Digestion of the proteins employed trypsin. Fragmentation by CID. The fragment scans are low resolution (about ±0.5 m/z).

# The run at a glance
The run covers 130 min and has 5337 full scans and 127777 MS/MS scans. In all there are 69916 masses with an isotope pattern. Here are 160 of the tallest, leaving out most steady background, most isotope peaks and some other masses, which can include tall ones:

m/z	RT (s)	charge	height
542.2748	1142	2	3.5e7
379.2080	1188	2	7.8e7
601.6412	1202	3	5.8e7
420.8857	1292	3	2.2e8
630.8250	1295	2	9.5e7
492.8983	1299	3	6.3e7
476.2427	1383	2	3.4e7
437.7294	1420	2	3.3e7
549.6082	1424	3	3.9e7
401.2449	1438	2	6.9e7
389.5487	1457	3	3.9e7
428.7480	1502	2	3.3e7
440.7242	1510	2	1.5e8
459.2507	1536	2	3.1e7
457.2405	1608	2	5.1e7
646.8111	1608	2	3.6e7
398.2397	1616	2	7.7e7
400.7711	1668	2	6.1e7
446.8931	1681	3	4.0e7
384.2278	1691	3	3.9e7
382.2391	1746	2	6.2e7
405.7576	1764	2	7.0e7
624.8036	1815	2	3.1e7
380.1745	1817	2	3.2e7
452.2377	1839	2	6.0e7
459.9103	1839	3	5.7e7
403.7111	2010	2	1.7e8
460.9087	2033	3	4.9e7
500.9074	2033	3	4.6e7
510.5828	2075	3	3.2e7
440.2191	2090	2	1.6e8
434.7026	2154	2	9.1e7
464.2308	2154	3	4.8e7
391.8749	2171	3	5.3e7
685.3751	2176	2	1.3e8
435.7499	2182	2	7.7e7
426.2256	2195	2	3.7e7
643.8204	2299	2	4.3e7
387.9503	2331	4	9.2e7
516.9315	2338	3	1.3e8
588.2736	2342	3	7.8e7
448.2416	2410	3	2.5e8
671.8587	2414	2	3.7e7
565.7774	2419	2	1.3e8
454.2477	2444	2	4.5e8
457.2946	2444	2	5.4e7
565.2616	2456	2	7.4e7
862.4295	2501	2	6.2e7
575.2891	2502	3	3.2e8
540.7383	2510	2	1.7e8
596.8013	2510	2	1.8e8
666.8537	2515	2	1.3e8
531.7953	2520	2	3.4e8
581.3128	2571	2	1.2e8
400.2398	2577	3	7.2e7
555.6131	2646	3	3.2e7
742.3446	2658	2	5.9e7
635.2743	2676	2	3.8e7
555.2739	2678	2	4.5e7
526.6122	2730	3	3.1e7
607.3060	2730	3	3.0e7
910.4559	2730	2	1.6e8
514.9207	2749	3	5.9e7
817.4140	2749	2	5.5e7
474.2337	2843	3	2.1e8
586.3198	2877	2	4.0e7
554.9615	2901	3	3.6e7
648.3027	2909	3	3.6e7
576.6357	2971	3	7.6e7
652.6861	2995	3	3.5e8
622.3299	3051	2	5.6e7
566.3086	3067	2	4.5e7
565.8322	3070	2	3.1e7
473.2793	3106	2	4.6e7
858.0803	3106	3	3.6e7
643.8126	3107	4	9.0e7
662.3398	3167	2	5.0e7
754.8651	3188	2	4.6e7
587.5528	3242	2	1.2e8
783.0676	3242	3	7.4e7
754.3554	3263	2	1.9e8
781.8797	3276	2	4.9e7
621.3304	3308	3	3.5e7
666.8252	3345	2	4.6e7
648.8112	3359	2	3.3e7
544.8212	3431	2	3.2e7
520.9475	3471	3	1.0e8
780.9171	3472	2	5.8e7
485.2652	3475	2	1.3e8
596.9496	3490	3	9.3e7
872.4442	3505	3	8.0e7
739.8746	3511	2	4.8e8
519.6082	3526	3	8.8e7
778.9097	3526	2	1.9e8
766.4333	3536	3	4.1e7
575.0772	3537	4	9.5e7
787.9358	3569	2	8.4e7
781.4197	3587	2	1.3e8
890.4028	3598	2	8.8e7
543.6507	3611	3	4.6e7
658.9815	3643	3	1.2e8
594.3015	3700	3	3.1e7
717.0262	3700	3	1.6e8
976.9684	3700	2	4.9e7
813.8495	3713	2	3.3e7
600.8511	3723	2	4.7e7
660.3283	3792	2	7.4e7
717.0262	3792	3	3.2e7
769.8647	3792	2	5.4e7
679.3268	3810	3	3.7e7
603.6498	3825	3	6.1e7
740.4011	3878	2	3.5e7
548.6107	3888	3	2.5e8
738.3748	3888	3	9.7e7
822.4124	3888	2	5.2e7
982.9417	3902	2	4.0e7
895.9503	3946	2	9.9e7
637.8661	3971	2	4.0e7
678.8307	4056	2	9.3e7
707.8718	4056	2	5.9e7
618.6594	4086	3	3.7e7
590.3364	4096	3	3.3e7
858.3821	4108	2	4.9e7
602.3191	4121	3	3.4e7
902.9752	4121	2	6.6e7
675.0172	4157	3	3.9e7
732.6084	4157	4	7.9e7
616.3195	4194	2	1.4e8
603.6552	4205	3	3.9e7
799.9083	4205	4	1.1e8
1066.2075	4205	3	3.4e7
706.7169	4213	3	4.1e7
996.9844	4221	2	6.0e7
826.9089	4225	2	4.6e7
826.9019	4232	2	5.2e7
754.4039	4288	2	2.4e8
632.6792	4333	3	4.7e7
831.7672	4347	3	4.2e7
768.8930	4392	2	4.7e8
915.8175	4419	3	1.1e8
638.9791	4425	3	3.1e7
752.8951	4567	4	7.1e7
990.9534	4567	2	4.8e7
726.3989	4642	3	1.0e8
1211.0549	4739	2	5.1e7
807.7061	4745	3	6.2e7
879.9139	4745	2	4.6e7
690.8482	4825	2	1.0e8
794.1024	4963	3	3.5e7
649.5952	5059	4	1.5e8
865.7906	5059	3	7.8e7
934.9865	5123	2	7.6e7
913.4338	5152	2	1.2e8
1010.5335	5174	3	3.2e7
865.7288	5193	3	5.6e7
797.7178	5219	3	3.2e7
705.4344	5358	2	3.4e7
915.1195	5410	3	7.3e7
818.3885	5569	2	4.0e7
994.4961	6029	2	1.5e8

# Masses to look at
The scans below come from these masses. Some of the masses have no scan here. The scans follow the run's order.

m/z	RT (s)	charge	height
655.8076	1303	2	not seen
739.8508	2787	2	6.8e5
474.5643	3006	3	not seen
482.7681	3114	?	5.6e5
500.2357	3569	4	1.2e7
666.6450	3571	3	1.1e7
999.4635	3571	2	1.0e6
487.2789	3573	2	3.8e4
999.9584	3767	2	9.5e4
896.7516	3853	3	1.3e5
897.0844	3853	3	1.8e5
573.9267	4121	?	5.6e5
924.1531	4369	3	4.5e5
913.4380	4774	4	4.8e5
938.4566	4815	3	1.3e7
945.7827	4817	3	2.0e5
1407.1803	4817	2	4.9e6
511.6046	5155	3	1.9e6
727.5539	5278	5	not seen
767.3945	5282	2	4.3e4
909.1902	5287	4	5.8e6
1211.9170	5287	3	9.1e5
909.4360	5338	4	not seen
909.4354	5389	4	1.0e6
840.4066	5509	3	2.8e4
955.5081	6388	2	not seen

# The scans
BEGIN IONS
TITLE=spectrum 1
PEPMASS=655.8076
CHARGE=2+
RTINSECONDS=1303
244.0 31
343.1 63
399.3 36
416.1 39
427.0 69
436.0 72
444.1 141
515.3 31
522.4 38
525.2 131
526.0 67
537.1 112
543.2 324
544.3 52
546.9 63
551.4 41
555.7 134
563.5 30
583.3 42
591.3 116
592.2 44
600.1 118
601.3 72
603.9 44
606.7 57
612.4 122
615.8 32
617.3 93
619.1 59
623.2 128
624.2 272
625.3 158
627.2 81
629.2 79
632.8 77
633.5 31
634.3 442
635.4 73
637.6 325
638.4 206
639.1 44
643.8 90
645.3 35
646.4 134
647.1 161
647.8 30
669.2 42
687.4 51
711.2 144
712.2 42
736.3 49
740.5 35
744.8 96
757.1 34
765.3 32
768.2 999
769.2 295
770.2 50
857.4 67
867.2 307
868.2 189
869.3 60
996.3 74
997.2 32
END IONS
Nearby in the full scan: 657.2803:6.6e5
Proposed sequence: VTNEVGSSTCSAR
Match probability: 90%
Next best: none in contention
Peak assignments: 768.2: y8; 543.2: b5; 867.2: y9; 769.2: y8 M+1; 624.2: y6; 868.2: y9 M+1; 711.2: y7; 444.1: b4; 555.7: y11++; 525.2: b5-H2O; 600.1: b6; 537.1: y5; 996.3: y10; 436.0: y4; 427.0: b4-NH3; 857.4: b9-H2O; 544.3: b5 M+1; 583.3: b6-NH3; 712.2: y7 M+1; 669.2: b7-H2O; 416.1: a4; 757.1: b8-NH3; 997.2: y10 M+1; 515.3: a5

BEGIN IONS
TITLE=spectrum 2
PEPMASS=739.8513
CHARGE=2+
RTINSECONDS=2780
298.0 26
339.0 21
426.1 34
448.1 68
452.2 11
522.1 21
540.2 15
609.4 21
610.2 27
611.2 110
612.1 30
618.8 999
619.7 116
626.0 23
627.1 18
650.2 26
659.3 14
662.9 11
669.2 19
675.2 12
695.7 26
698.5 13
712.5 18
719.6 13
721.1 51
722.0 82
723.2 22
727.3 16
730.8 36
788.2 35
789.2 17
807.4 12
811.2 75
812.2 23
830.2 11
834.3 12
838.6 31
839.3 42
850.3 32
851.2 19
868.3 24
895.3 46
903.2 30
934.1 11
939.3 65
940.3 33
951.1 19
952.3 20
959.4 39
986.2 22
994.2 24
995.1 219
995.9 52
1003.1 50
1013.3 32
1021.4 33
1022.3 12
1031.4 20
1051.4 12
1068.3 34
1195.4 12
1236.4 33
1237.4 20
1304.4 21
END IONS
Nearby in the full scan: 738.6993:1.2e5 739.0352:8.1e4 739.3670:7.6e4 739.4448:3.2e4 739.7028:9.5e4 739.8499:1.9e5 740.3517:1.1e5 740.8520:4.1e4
Proposed sequence: ELPAEQAEYC(+57.02)IR
Match probability: 99%
Next best: none in contention
Peak assignments: 618.8: y10++; 611.2: y4; 811.2: y6; 448.1: y3; 939.3: y7; 730.8: precursor-H2O++; 1068.3: y8; 940.3: y7 M+1; 1236.4: y10; 1013.3: b9-H2O; 850.3: b8-H2O; 612.1: y4 M+1; 650.2: b6-H2O; 868.3: b8; 812.2: y6 M+1; 1304.4: b11; 522.1: b5-H2O; 1031.4: b9; 1237.4: y10 M+1

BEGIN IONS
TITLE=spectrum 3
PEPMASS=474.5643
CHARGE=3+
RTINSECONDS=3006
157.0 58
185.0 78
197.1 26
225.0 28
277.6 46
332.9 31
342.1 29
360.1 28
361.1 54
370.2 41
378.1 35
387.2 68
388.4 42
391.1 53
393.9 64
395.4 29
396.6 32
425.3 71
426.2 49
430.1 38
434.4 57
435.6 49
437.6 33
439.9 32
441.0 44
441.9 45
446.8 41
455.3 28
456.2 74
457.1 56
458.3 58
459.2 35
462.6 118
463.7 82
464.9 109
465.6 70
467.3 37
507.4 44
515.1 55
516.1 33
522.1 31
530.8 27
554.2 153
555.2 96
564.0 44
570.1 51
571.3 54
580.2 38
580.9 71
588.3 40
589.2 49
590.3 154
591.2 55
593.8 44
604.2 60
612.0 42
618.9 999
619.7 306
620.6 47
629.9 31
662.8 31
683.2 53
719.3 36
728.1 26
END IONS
Proposed sequence: ELPAEQAEYCIR
Match probability: 80%
Next best: none in contention
Peak assignments: 590.3: y10++; 554.2: y4

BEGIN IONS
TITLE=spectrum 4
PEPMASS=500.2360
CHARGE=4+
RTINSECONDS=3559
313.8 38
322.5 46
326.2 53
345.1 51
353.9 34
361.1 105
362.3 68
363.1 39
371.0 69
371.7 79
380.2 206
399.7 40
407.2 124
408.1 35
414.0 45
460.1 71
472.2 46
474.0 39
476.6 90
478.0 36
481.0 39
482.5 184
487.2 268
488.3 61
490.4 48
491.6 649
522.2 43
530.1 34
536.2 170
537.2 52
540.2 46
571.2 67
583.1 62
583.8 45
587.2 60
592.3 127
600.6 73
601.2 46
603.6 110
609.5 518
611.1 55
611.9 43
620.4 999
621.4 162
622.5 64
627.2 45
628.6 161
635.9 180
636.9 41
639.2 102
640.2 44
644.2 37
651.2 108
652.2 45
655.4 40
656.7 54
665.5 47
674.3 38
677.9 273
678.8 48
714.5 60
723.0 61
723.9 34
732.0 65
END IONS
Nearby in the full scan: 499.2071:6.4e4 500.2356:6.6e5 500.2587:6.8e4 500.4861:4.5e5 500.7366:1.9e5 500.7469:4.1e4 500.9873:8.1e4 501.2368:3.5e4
Proposed sequence: DGDKNNDGRIDFDEFLK
Match probability: 99%
Next best: none in contention
Peak assignments: 620.4: y10++; 609.5: y15+++; 677.9: y11++; 487.2: b9++; 380.2: b7++; 536.2: y4; 628.6: y16+++; 407.2: y3; 651.2: y5; 537.2: y4 M+1; 652.2: y5 M+1; 644.2: b6; 408.1: y3 M+1; 530.1: b5

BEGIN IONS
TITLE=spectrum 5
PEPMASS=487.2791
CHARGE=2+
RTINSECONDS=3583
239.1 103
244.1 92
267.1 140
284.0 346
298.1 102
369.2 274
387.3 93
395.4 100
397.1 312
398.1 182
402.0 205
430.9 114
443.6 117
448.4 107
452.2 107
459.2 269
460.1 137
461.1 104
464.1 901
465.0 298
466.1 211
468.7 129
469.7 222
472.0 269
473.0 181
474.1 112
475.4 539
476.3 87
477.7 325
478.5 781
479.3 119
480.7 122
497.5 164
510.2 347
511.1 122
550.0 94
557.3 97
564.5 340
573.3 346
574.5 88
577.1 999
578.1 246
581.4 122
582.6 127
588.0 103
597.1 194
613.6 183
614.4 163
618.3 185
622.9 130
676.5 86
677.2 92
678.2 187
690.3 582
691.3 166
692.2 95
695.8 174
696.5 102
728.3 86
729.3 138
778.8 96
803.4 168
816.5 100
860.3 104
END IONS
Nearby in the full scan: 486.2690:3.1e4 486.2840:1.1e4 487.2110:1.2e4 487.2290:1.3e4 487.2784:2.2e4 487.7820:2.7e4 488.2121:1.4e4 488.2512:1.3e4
Proposed sequence: LGLLLDCAR
Match probability: 99%
Next best: none in contention
Peak assignments: 577.1: y5; 464.1: y4; 478.5: precursor-H2O++; 690.3: y6; 510.2: b5; 284.0: b3; 397.1: b4; 465.0: y4 M+1; 578.1: y5 M+1; 402.0: y7++; 803.4: y7; 691.3: y6 M+1; 511.1: b5 M+1; 860.3: y8; 728.3: b7

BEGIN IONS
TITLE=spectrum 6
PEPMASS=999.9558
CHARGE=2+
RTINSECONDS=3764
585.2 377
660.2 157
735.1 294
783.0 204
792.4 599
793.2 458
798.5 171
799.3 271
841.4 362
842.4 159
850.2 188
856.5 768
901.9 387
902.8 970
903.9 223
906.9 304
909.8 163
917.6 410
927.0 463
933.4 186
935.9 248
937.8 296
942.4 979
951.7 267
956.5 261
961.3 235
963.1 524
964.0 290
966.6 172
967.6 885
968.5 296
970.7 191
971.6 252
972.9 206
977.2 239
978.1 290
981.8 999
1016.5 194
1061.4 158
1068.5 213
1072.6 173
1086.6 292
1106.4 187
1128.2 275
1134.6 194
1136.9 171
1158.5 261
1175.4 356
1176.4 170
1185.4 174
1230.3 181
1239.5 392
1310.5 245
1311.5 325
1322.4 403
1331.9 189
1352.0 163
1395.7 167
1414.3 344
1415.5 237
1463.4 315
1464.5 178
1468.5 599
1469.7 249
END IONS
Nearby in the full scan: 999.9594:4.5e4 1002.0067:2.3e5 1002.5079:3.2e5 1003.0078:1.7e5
Proposed sequence: DGDKN(+0.98)NDGRIDFDEFLK
Match probability: 75%
Next best: DGDKNN(+0.98)DGRIDFDEFLK, 20%
Localization is not certain.
Peak assignments (best match): 942.4: y16++; 856.5: y14++; 792.4: y13++; 1468.5: y12; 927.0: b16++; 1239.5: y10; 1463.4: b13; 799.3: b8-H2O; 1469.7: y12 M+1; 1068.5: b10-H2O; 1464.5: b13 M+1; 798.5: y6

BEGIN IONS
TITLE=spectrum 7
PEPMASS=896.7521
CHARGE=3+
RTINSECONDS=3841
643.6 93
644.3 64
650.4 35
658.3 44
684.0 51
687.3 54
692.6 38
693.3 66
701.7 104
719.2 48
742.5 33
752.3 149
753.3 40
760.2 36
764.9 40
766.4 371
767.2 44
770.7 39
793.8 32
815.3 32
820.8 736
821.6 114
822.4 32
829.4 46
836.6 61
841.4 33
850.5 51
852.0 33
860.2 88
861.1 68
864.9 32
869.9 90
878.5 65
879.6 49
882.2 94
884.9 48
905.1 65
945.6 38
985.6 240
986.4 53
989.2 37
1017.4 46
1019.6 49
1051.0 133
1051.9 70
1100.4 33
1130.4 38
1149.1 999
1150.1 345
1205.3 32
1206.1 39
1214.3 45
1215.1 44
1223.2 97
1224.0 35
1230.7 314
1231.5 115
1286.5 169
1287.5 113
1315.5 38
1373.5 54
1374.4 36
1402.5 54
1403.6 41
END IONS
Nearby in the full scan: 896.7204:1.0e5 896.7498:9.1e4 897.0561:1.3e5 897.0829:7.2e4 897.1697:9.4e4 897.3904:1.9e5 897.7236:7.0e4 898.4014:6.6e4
Proposed sequence: ATFHTPFSQLGQSPEAC(+57.02)SSYTFPK
Match probability: 90%
Next best: none in contention
Peak assignments: 1149.1: b21++; 1286.5: y11; 1287.5: y11 M+1; 701.7: b13++; 1223.2: b22++; 836.6: y15++; 1373.5: y12; 687.3: y12++; 850.5: b16++; 829.4: y7; 658.3: b12++; 1130.4: b10; 1315.5: b12; 1374.4: y12 M+1

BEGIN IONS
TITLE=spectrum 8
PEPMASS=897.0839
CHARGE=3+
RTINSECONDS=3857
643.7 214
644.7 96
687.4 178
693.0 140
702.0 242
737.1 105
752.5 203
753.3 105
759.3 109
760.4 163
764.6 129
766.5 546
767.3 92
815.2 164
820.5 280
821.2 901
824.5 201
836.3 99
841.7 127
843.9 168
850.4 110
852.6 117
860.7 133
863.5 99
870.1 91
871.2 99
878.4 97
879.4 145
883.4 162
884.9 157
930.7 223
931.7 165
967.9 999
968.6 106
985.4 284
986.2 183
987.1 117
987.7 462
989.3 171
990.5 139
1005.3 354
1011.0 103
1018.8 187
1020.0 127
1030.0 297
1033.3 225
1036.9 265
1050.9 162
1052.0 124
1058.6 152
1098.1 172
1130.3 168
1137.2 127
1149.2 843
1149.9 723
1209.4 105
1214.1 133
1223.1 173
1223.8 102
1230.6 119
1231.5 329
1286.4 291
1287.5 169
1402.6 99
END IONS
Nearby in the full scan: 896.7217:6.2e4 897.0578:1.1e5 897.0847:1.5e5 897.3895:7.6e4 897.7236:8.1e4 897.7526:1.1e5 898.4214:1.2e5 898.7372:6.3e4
Proposed sequence: ATFHTPFSQLGQSPEAC(+57.02)SSYTFPK picked at isotope +1
Match probability: 25%
Next best: none in contention
Peak assignments: 1149.2: b21++; 1286.4: y11; 702.0: b13++; 930.7: b17++; 687.4: y12++; 1223.1: b22++; 989.3: y8; 1287.5: y11 M+1; 815.2: b15++; 850.4: b16++; 1402.6: b13; 836.3: y15++

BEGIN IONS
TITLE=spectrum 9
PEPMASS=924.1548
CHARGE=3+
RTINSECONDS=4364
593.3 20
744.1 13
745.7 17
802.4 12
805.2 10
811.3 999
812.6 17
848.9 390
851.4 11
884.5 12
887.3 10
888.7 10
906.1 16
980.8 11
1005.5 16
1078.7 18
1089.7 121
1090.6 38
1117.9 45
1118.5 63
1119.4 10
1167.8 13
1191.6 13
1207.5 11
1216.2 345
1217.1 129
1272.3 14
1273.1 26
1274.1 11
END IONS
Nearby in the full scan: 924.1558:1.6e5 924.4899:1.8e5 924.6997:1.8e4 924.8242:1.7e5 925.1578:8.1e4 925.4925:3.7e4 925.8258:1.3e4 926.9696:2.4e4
Proposed sequence: LILPVGPAGGNQMLEQYDKLQDGSVK
Match probability: 90%
Next best: none in contention
Peak assignments: 811.3: y23+++; 848.9: y24+++; 1216.2: y23++; 1089.7: y20++ or a12; 1273.1: y24++; 593.3: b6

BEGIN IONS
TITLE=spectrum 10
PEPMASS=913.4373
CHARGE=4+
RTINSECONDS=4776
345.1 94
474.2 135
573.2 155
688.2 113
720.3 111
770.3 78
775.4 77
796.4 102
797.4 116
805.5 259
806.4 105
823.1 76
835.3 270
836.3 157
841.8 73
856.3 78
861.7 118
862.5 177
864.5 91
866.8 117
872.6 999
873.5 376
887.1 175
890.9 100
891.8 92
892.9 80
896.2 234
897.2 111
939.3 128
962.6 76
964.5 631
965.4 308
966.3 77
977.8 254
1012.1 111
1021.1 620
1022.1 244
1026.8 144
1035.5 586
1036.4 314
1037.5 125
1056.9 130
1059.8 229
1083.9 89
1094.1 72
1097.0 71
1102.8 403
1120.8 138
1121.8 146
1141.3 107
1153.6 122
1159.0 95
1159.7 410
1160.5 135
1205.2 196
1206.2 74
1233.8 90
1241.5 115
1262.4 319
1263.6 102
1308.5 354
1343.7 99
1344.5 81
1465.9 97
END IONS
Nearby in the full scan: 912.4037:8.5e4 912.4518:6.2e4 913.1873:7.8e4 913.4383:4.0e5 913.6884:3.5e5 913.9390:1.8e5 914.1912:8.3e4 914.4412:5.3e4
Proposed sequence: KIEFEQFLPMM(+15.99)QAISNNKDQGGYEDFVEGLR picked at isotope +1
Match probability: 80%
Next best: none in contention
Peak assignments: 872.6: y23+++; 964.5: y8 or y17++; 1021.1: y18++; 1035.5: b8; 1102.8: b28+++; 1308.5: y23++; 1262.4: b22++; 1036.4: b8 M+1; 835.3: y7; 805.5: b13++; 896.2: b23+++ or b15-H2O++; 1205.2: b20++; 836.3: y7 M+1; 573.2: y5; 1121.8: b29+++; 1120.8: y20++; 474.2: y4; 1056.9: y19++; 939.3: b24+++; 1241.5: y11; 1012.1: y18-H2O++; 720.3: y6; 1141.3: b19++; 796.4: y21+++ or b13-H2O++; 1343.7: b23++; 1465.9: b25++; 345.1: y3; 1233.8: b21++; 1083.9: b18++; 770.3: b12++; 775.4: b6; 962.6: b16++; 841.8: b22+++; 1094.1: y28+++

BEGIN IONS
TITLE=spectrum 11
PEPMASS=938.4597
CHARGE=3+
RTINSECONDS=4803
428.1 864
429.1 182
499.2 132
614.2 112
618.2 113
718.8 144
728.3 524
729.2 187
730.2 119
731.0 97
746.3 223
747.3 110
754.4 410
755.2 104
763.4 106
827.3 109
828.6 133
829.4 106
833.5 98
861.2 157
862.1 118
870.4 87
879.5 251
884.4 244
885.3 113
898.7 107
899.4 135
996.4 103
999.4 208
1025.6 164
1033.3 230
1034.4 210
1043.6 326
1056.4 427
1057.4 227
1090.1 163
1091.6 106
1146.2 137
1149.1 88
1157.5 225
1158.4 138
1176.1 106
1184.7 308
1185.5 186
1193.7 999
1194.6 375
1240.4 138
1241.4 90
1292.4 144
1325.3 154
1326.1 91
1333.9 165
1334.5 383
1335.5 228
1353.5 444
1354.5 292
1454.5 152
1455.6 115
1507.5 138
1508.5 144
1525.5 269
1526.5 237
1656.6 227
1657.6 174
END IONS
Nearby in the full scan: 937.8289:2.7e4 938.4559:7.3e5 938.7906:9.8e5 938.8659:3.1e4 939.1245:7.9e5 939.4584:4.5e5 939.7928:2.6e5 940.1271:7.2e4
Proposed sequence: IVEYLQSYDEITAMTGDGVNDAPALK
Match probability: 99%
Next best: none in contention
Peak assignments: 1193.7: b22++; 428.1: y4; 728.3: y7; 1353.5: b11; 1056.4: y11; 754.4: b13-H2O++; 1334.5: b25++; 1043.6: b19++; 1184.7: b22-H2O++; 1354.5: b11 M+1; 1525.5: b13; 879.5: b15++; 884.4: y9; 1526.5: b13 M+1; 1057.4: y11 M+1; 1656.6: b14; 1157.5: y12; 746.3: b6; 999.4: y10; 429.1: y4 M+1; 1657.6: b14 M+1; 1454.5: b12; 1158.4: y12 M+1; 1240.4: b10; 499.2: y5; 1455.6: b12 M+1; 885.3: y9 M+1; 618.2: b5; 614.2: y6; 747.3: b6 M+1; 827.3: y8; 1091.6: b20-H2O++; 763.4: b13++; 996.4: b8; 1241.4: b10 M+1; 1149.1: b21-H2O++; 870.4: b15-H2O++

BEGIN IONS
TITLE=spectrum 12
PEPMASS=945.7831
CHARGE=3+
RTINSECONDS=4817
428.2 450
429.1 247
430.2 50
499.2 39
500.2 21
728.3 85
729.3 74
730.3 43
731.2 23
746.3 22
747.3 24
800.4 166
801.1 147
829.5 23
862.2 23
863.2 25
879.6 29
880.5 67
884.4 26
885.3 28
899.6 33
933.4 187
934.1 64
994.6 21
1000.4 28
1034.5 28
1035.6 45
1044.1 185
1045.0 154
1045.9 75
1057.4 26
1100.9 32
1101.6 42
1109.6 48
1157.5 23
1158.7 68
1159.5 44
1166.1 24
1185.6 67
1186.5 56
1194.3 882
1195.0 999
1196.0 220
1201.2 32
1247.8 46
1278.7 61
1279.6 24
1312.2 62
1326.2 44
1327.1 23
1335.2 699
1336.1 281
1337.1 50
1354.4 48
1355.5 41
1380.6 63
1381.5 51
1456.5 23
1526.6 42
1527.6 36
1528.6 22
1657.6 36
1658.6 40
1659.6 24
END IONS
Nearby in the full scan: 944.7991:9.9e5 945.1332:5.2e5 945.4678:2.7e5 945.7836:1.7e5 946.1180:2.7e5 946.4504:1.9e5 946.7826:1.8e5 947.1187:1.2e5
Proposed sequence: IVEYLQSYDEITAMTGDGVNDAPALK with a sodium ion in place of a proton (+21.982 Da) (unlocalised)
Match probability: 40%
Next best: none in contention
Peak assignments: 428.2: y4; 728.3: y7; 1312.2: y24++; 1109.6: y21++; 1247.8: y23++; 499.2: y5; 879.6: b15++; 884.4: y9; 1166.1: y22++; 746.3: b6

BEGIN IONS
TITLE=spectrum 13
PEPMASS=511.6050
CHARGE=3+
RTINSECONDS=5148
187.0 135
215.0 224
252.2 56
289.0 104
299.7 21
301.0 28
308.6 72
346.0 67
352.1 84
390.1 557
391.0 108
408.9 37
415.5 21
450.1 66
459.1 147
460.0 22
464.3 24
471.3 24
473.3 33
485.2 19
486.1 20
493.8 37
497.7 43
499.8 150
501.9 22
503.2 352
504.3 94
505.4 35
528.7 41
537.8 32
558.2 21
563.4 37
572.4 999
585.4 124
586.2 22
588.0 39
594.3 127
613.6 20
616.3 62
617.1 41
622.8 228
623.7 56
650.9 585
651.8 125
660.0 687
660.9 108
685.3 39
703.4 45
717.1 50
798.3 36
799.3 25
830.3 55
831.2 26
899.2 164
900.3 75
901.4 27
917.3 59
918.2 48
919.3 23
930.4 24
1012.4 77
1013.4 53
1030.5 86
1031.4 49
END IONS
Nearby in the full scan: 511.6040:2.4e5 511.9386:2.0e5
Proposed sequence: DVMLEELSLLTNR
Match probability: 99%
Next best: none in contention
Peak assignments: 572.4: b10++; 660.0: y11++; 650.9: y11-H2O++; 390.1: y3; 503.2: y4; 622.8: b11++; 215.0: b2; 899.2: b8-H2O; 459.1: b4 or b8++; 187.0: a2; 594.3: y10++; 585.4: y10-H2O++; 391.0: y3 M+1; 289.0: y2; 504.3: y4 M+1; 1030.5: b9; 352.1: y6++; 1012.4: b9-H2O; 900.3: b8-H2O M+1; 308.6: y5++; 346.0: b3; 616.3: y5; 917.3: b8; 830.3: b7; 1013.4: b9-H2O M+1; 717.1: b6; 1031.4: b9 M+1; 703.4: y6; 473.3: y8++; 537.8: y9++; 831.2: b7 M+1; 486.1: y4-NH3; 485.2: y4-H2O

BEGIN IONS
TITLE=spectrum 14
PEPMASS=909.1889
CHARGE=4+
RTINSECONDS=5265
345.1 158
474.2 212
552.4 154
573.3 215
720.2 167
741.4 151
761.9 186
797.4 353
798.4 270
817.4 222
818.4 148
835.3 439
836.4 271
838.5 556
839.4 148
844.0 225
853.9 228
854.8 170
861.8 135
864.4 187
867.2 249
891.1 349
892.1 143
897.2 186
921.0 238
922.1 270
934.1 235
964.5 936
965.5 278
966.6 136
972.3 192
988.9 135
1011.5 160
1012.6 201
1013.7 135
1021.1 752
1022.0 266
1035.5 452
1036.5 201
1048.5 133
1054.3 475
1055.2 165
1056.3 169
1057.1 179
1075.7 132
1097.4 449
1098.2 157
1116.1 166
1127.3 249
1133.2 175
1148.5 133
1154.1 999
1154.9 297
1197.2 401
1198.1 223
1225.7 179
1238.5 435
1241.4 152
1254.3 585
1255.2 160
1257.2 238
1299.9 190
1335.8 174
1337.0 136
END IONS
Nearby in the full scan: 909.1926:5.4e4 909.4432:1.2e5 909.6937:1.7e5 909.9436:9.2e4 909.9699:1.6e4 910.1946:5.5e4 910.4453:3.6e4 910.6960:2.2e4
Proposed sequence: KIEFEQFLPMMQAISNNKDQGGYEDFVEGLR
Match probability: 99%
Next best: none in contention
Peak assignments: 1154.1: b30+++; 964.5: y8 or y17++; 1021.1: y18++; 1254.3: b22++; 1054.3: b27+++; 1035.5: b8; 1097.4: b28+++; 835.3: y7; 1197.2: b20++; 797.4: b13++; 891.1: b23+++; 836.4: y7 M+1; 922.1: b7; 867.2: y23+++; 1127.3: y9; 921.0: y16++; 853.9: b14++; 817.4: b21+++ or y7-H2O; 573.3: y5; 474.2: y4; 1036.5: b8 M+1; 1299.9: y23++; 897.2: b15++; 761.9: b12++; 1225.7: b21++; 1133.2: b19++; 1335.8: b23++; 1056.3: y19++; 720.2: y6; 1011.5: b17++; 345.1: y3; 1241.4: y11; 1075.7: b18++

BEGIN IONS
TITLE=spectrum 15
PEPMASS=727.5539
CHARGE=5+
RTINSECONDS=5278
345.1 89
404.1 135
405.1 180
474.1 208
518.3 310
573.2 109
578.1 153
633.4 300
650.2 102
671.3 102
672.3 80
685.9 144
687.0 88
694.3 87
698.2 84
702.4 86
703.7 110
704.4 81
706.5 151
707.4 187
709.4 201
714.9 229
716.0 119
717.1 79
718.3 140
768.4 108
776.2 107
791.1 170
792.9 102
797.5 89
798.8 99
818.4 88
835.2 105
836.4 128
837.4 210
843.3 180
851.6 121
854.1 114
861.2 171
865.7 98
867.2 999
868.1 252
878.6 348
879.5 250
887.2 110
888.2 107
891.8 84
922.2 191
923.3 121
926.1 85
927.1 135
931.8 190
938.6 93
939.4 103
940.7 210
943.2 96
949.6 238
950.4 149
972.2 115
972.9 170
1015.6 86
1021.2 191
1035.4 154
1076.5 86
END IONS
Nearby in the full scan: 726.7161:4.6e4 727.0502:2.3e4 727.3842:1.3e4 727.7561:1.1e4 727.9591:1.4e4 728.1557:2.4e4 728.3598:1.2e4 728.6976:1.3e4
The same neutral mass as scan 14, at another charge and at about the same time. The peaks in common include that scan's b7, b8, b13++, y3, y4, y5, y7 and y23+++.
Proposed sequence: KIEFEQFLPMMQAISNNKDQGGYEDFVEGLR
Match probability: 99%
Next best: none in contention
Peak assignments: 867.2: y23+++; 518.3: b8++ or b4; 474.1: y4; 1021.2: y18++ or b26+++; 922.2: b7; 1035.4: b8; 923.3: b7 M+1; 573.2: y5; 835.2: y7; 797.5: b13++; 345.1: y3

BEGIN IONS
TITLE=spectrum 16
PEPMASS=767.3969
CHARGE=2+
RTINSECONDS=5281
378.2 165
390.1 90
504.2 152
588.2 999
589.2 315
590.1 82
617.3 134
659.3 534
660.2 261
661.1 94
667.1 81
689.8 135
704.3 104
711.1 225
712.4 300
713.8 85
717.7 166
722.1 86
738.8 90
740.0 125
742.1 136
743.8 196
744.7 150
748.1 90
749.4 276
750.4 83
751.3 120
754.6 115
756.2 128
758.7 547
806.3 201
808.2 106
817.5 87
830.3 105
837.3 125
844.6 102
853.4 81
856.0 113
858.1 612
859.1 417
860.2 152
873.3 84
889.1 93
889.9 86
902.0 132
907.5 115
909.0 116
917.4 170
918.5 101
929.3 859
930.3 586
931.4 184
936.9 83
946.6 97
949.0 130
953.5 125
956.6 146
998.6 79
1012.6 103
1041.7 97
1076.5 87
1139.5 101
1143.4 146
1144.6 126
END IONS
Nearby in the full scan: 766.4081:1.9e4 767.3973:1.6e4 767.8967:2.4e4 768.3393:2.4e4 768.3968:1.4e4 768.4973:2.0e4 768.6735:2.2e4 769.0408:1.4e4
Proposed sequence: DVMLEELSLLTN(+0.98)R
Match probability: 90%
Next best: none in contention
Peak assignments: 588.2: b5; 758.7: precursor-H2O++; 589.2: b5 M+1; 917.4: b8; 504.2: y4; 1143.4: b10; 617.3: y5; 1144.6: b10 M+1; 830.3: b7; 704.3: y6; 918.5: b8 M+1; 946.6: y8; 817.5: y7

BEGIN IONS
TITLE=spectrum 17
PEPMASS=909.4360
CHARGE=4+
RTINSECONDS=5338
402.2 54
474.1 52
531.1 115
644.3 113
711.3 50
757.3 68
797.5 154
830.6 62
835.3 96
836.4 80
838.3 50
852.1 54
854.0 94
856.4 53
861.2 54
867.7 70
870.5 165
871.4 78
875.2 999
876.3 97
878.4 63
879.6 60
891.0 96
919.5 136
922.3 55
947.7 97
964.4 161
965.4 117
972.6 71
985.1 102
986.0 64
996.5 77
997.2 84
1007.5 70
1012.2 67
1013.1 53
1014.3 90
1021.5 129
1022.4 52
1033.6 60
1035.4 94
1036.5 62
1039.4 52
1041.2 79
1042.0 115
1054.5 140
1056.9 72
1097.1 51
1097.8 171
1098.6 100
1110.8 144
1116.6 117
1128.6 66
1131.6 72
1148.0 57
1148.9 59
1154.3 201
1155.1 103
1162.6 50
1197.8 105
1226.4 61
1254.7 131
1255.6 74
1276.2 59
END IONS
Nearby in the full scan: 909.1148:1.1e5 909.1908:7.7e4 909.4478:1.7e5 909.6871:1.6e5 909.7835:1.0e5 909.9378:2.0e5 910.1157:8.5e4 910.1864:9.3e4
Proposed sequence: KIEFEQFLPMMQAISNN(+0.98)KDQGGYEDFVEGLR
Match probability: 40%
Next best: KIEFEQFLPMMQAISN(+0.98)NKDQGGYEDFVEGLR, 35%; KIEFEQFLPMMQAISNNKDQ(+0.98)GGYEDFVEGLR, 15%
Localization is not certain.
Peak assignments (best match): 1154.3: b30+++; 964.4: y8; 797.5: b13++; 1054.5: b27+++; 1254.7: b22++; 1021.5: y18++ or b26+++; 1116.6: b29+++; 965.4: y8 M+1; 1197.8: b20++; 891.0: b23+++; 835.3: y7; 1035.4: b8; 854.0: b14++; 1056.9: y19++; 757.3: b6-H2O; 1036.5: b8 M+1; 922.3: b7; 474.1: y4

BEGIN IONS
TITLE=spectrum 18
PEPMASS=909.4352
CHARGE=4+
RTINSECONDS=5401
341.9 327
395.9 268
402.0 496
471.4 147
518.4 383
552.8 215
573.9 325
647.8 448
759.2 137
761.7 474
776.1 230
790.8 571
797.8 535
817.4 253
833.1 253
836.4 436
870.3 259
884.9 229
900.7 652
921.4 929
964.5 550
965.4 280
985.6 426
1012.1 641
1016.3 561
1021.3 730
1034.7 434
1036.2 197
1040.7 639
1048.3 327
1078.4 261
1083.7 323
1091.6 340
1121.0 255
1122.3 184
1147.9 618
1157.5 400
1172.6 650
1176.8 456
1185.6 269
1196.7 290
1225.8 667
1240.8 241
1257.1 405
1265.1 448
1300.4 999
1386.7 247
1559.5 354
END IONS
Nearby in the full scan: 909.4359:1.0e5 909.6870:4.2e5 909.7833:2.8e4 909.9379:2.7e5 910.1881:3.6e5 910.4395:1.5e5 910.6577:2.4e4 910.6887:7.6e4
Proposed sequence: KIEFEQFLPMMQAISNN(+0.98)KDQGGYEDFVEGLR
Match probability: 20%
Next best: KIEFEQFLPMMQAISN(+0.98)NKDQGGYEDFVEGLR, 15%
Localization is not certain.
Peak assignments (best match): 921.4: y16++; 1012.1: b17++; 964.5: y8; 797.8: b13++; 518.4: b4; 1559.5: y27++; 965.4: y8 M+1; 1121.0: y20++; 817.4: y7-H2O

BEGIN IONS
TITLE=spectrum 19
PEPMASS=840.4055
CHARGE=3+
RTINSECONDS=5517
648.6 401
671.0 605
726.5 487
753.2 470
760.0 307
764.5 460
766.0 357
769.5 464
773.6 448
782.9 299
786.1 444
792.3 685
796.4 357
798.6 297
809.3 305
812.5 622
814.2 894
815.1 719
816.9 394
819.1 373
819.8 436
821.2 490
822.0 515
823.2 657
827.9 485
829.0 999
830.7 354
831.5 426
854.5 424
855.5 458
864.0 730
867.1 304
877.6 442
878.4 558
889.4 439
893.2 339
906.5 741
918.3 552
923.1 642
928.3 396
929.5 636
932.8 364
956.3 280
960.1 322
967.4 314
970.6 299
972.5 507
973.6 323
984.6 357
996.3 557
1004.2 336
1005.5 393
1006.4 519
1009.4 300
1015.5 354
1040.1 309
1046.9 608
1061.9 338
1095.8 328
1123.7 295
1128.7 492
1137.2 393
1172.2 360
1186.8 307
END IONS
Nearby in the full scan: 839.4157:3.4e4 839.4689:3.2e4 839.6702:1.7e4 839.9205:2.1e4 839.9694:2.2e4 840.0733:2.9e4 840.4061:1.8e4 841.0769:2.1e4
Proposed sequence: unidentified

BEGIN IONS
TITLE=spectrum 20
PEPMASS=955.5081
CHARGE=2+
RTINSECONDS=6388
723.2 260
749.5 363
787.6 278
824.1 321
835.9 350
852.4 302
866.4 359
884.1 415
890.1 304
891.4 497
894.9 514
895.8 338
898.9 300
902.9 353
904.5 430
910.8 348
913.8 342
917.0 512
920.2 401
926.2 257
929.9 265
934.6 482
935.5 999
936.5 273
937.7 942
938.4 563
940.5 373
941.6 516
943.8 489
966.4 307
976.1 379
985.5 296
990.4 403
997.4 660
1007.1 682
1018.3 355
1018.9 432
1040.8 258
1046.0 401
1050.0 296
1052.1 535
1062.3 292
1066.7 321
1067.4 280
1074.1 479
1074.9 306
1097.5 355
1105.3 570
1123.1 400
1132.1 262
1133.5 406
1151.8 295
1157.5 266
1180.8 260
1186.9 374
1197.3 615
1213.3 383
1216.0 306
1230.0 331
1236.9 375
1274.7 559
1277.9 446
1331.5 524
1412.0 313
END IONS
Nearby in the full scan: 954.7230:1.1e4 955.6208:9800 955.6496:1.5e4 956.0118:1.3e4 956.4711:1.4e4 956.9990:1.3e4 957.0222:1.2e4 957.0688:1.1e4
Proposed sequence: DNVYSILAVWGLGLAYR
Match probability: 90%
Next best: none in contention
Peak assignments: 935.5: y8; 1105.3: y10; 1331.5: y12 or b12; 936.5: y8 M+1

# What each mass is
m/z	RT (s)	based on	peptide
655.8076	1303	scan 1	VTNEVGSSTCSAR
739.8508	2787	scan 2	ELPAEQAEYC(+57.02)IR
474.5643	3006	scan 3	ELPAEQAEYCIR (uncertain)
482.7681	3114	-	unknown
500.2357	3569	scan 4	DGDKNNDGRIDFDEFLK
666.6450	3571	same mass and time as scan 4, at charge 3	DGDKNNDGRIDFDEFLK
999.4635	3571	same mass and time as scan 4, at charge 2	DGDKNNDGRIDFDEFLK
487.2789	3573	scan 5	LGLLLDCAR
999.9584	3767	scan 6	DGDKN(+0.98)NDGRIDFDEFLK (site uncertain)
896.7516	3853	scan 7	ATFHTPFSQLGQSPEAC(+57.02)SSYTFPK
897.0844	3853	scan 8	ATFHTPFSQLGQSPEAC(+57.02)SSYTFPK picked at isotope +1 (only a guess)
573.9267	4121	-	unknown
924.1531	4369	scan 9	LILPVGPAGGNQMLEQYDKLQDGSVK
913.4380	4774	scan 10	KIEFEQFLPMM(+15.99)QAISNNKDQGGYEDFVEGLR picked at isotope +1 (uncertain)
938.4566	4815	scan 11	IVEYLQSYDEITAMTGDGVNDAPALK
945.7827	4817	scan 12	IVEYLQSYDEITAMTGDGVNDAPALK, carrying a sodium ion in place of a proton (+21.982 Da) at an undetermined site (only a guess)
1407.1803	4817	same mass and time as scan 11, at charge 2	IVEYLQSYDEITAMTGDGVNDAPALK
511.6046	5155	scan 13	DVMLEELSLLTNR
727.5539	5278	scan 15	KIEFEQFLPMMQAISNNKDQGGYEDFVEGLR
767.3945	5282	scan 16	DVMLEELSLLTN(+0.98)R
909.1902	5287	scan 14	KIEFEQFLPMMQAISNNKDQGGYEDFVEGLR
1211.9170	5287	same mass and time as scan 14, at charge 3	KIEFEQFLPMMQAISNNKDQGGYEDFVEGLR
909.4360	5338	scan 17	KIEFEQFLPMMQAISNN(+0.98)KDQGGYEDFVEGLR (site uncertain)
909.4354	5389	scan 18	KIEFEQFLPMMQAISNN(+0.98)KDQGGYEDFVEGLR (only a guess)
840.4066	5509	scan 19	unknown
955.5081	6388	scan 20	DNVYSILAVWGLGLAYR